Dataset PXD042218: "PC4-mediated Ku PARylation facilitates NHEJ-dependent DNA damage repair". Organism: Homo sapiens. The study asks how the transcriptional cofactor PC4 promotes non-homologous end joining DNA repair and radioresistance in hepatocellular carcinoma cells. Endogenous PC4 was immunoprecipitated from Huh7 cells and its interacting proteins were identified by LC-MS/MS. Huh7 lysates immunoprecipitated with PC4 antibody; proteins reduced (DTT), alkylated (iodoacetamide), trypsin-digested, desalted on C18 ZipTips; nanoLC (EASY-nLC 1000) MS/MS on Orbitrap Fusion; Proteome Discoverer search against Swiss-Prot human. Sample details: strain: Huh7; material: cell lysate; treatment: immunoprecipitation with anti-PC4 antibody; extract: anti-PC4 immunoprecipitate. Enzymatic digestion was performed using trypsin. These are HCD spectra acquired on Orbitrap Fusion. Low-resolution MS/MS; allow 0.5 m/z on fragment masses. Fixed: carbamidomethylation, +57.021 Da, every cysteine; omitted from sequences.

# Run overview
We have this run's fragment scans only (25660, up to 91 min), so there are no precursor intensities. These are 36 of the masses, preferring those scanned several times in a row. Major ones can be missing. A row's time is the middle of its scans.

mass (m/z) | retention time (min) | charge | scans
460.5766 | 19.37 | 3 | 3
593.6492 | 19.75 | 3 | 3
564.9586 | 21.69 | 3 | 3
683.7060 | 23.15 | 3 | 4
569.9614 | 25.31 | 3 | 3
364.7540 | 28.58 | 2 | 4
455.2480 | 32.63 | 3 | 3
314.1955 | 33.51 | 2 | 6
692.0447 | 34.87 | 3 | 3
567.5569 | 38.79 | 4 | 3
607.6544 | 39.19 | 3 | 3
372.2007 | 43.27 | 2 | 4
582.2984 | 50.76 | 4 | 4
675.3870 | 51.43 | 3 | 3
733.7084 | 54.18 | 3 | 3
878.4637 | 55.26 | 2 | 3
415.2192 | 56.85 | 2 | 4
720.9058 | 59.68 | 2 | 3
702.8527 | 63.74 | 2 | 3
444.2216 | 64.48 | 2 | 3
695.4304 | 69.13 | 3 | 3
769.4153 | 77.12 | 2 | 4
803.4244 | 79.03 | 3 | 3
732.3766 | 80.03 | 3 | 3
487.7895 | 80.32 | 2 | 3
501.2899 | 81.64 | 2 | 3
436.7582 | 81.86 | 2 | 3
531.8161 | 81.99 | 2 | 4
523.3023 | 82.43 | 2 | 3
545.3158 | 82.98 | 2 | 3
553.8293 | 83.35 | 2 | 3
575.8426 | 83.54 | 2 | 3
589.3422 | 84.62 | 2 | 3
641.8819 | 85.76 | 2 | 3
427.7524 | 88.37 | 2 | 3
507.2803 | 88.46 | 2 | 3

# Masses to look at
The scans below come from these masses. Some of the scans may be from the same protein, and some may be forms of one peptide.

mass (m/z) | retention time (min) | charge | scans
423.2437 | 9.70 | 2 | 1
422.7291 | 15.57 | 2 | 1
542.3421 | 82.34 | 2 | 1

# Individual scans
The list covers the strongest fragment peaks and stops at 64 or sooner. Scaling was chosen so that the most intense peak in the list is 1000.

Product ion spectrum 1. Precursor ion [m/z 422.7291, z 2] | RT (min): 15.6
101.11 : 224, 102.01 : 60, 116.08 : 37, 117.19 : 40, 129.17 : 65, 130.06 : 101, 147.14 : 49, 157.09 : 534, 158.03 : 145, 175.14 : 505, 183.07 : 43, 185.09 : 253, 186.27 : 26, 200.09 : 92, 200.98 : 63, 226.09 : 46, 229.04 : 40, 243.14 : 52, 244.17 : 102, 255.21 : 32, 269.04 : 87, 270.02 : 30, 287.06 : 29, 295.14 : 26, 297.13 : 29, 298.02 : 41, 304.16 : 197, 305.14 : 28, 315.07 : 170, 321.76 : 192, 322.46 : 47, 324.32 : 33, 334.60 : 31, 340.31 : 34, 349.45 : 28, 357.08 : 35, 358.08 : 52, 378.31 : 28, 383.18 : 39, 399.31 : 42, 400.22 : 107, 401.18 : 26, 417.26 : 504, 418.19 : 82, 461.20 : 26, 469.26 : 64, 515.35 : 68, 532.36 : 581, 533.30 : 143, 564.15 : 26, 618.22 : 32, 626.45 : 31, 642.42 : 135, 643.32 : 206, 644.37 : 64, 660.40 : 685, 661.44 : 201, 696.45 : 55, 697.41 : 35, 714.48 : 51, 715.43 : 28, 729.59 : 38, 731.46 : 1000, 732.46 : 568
What each peak is: 175.14 -> y1 +R | 304.16 -> y2 +E | 417.26 -> y3 +I | 532.36 -> y4 +D | 660.40 -> y5 +Q | 731.46 -> y6 +A | 185.09 -> b2 +IA | 399.31 -> y3-H2O | 515.35 -> y4-NH3 | 643.32 -> y5-NH3 | 321.76 -> y5-H2O++ | 295.14 -> b3-H2O | 157.09 -> a2 or y1-H2O | 400.22 -> y3-NH3 or a4 | 642.42 -> y5-H2O or a6 | 418.19 -> y3 isotope | 533.30 -> y4 isotope | 644.37 -> y5-NH3 isotope | 661.44 -> y5 isotope | 732.46 -> y6 isotope
First choice: IAQDIER
P(correct): 99%
Next best: none found
Source protein: Cytosolic carboxypeptidase 1 (AGTPBP1, Q9UPW5)

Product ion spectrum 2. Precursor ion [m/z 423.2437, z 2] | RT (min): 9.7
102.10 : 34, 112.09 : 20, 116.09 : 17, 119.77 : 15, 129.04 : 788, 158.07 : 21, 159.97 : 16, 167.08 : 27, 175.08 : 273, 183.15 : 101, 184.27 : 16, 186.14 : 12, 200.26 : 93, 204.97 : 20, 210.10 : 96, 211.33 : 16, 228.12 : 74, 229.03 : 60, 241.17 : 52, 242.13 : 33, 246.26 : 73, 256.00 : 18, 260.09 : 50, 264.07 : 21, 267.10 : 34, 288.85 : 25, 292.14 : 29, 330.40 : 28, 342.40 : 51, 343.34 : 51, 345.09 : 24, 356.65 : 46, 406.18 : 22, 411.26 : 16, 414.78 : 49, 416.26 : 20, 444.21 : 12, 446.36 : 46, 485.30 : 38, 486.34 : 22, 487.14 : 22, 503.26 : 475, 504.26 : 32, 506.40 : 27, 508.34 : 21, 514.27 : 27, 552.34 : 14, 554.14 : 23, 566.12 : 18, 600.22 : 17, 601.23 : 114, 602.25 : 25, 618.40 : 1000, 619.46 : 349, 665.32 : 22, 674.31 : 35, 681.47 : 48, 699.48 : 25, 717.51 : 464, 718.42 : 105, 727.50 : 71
What each peak is: 246.26 -> y2 +VK | 503.26 -> y4 +RT | 618.40 -> y5 +D | 717.51 -> y6 +V | 129.04 -> y1-H2O | 485.30 -> y4-H2O | 601.23 -> y5-NH3 | 210.10 -> b2-H2O | 681.47 -> b6-H2O | 200.26 -> a2 | 504.26 -> y4 isotope | 602.25 -> y5-NH3 isotope | 619.46 -> y5 isotope | 718.42 -> y6 isotope
First choice: QVDRTVK
P(correct): 98%
Next best: none found
Source protein: Arf-GAP with Rho-GAP domain, ANK repeat and PH domain-containing protein 2 (ARAP2, Q8WZ64)

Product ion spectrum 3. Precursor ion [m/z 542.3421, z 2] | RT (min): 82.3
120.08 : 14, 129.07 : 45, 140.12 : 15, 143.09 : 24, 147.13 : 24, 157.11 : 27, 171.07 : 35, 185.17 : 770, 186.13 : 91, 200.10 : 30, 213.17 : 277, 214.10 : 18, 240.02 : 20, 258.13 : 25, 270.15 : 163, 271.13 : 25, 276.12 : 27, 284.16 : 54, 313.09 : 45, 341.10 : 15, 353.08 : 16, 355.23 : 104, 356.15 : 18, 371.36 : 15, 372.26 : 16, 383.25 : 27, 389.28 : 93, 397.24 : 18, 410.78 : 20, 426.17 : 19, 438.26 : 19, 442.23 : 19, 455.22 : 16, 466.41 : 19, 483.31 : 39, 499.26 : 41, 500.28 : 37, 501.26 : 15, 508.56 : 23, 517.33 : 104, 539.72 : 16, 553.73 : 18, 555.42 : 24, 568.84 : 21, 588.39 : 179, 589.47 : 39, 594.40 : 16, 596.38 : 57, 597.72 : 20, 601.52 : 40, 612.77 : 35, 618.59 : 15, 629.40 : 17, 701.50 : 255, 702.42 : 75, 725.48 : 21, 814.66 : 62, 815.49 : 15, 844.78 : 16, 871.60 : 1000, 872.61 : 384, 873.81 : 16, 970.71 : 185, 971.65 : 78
What each peak is: 147.13 -> y1 +K | 276.12 -> y2 +E | 389.28 -> y3 +L | 517.33 -> y4 +Q | 588.39 -> y5 +A | 701.50 -> y6 +L | 814.66 -> y7 +L | 871.60 -> y8 +G | 970.71 -> y9 +V | 213.17 -> b2 +IV | 270.15 -> b3 +G | 383.25 -> b4 +L | 129.07 -> y1-H2O | 258.13 -> y2-H2O | 499.26 -> y4-H2O | 185.17 -> a2 | 355.23 -> a4 | 589.47 -> y5 isotope | 702.42 -> y6 isotope | 815.49 -> y7 isotope | 872.61 -> y8 isotope | 971.65 -> y9 isotope
First choice: IVGLLAQLEK
P(correct): 99%
Next best: none found
Source protein: Cytosolic carboxypeptidase 1 (AGTPBP1, Q9UPW5)

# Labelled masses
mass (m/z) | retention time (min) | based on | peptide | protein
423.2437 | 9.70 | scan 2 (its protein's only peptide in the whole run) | QVDRTVK | ARAP2 (rests on one peptide)
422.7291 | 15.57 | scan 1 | IAQDIER | AGTPBP1
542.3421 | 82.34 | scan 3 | IVGLLAQLEK | AGTPBP1

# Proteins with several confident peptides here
- Scans 1 and 3: 2 peptides of Cytosolic carboxypeptidase 1 (AGTPBP1, Q9UPW5). These scans cover residues 18-27 and 675-681 of its 1226 residues.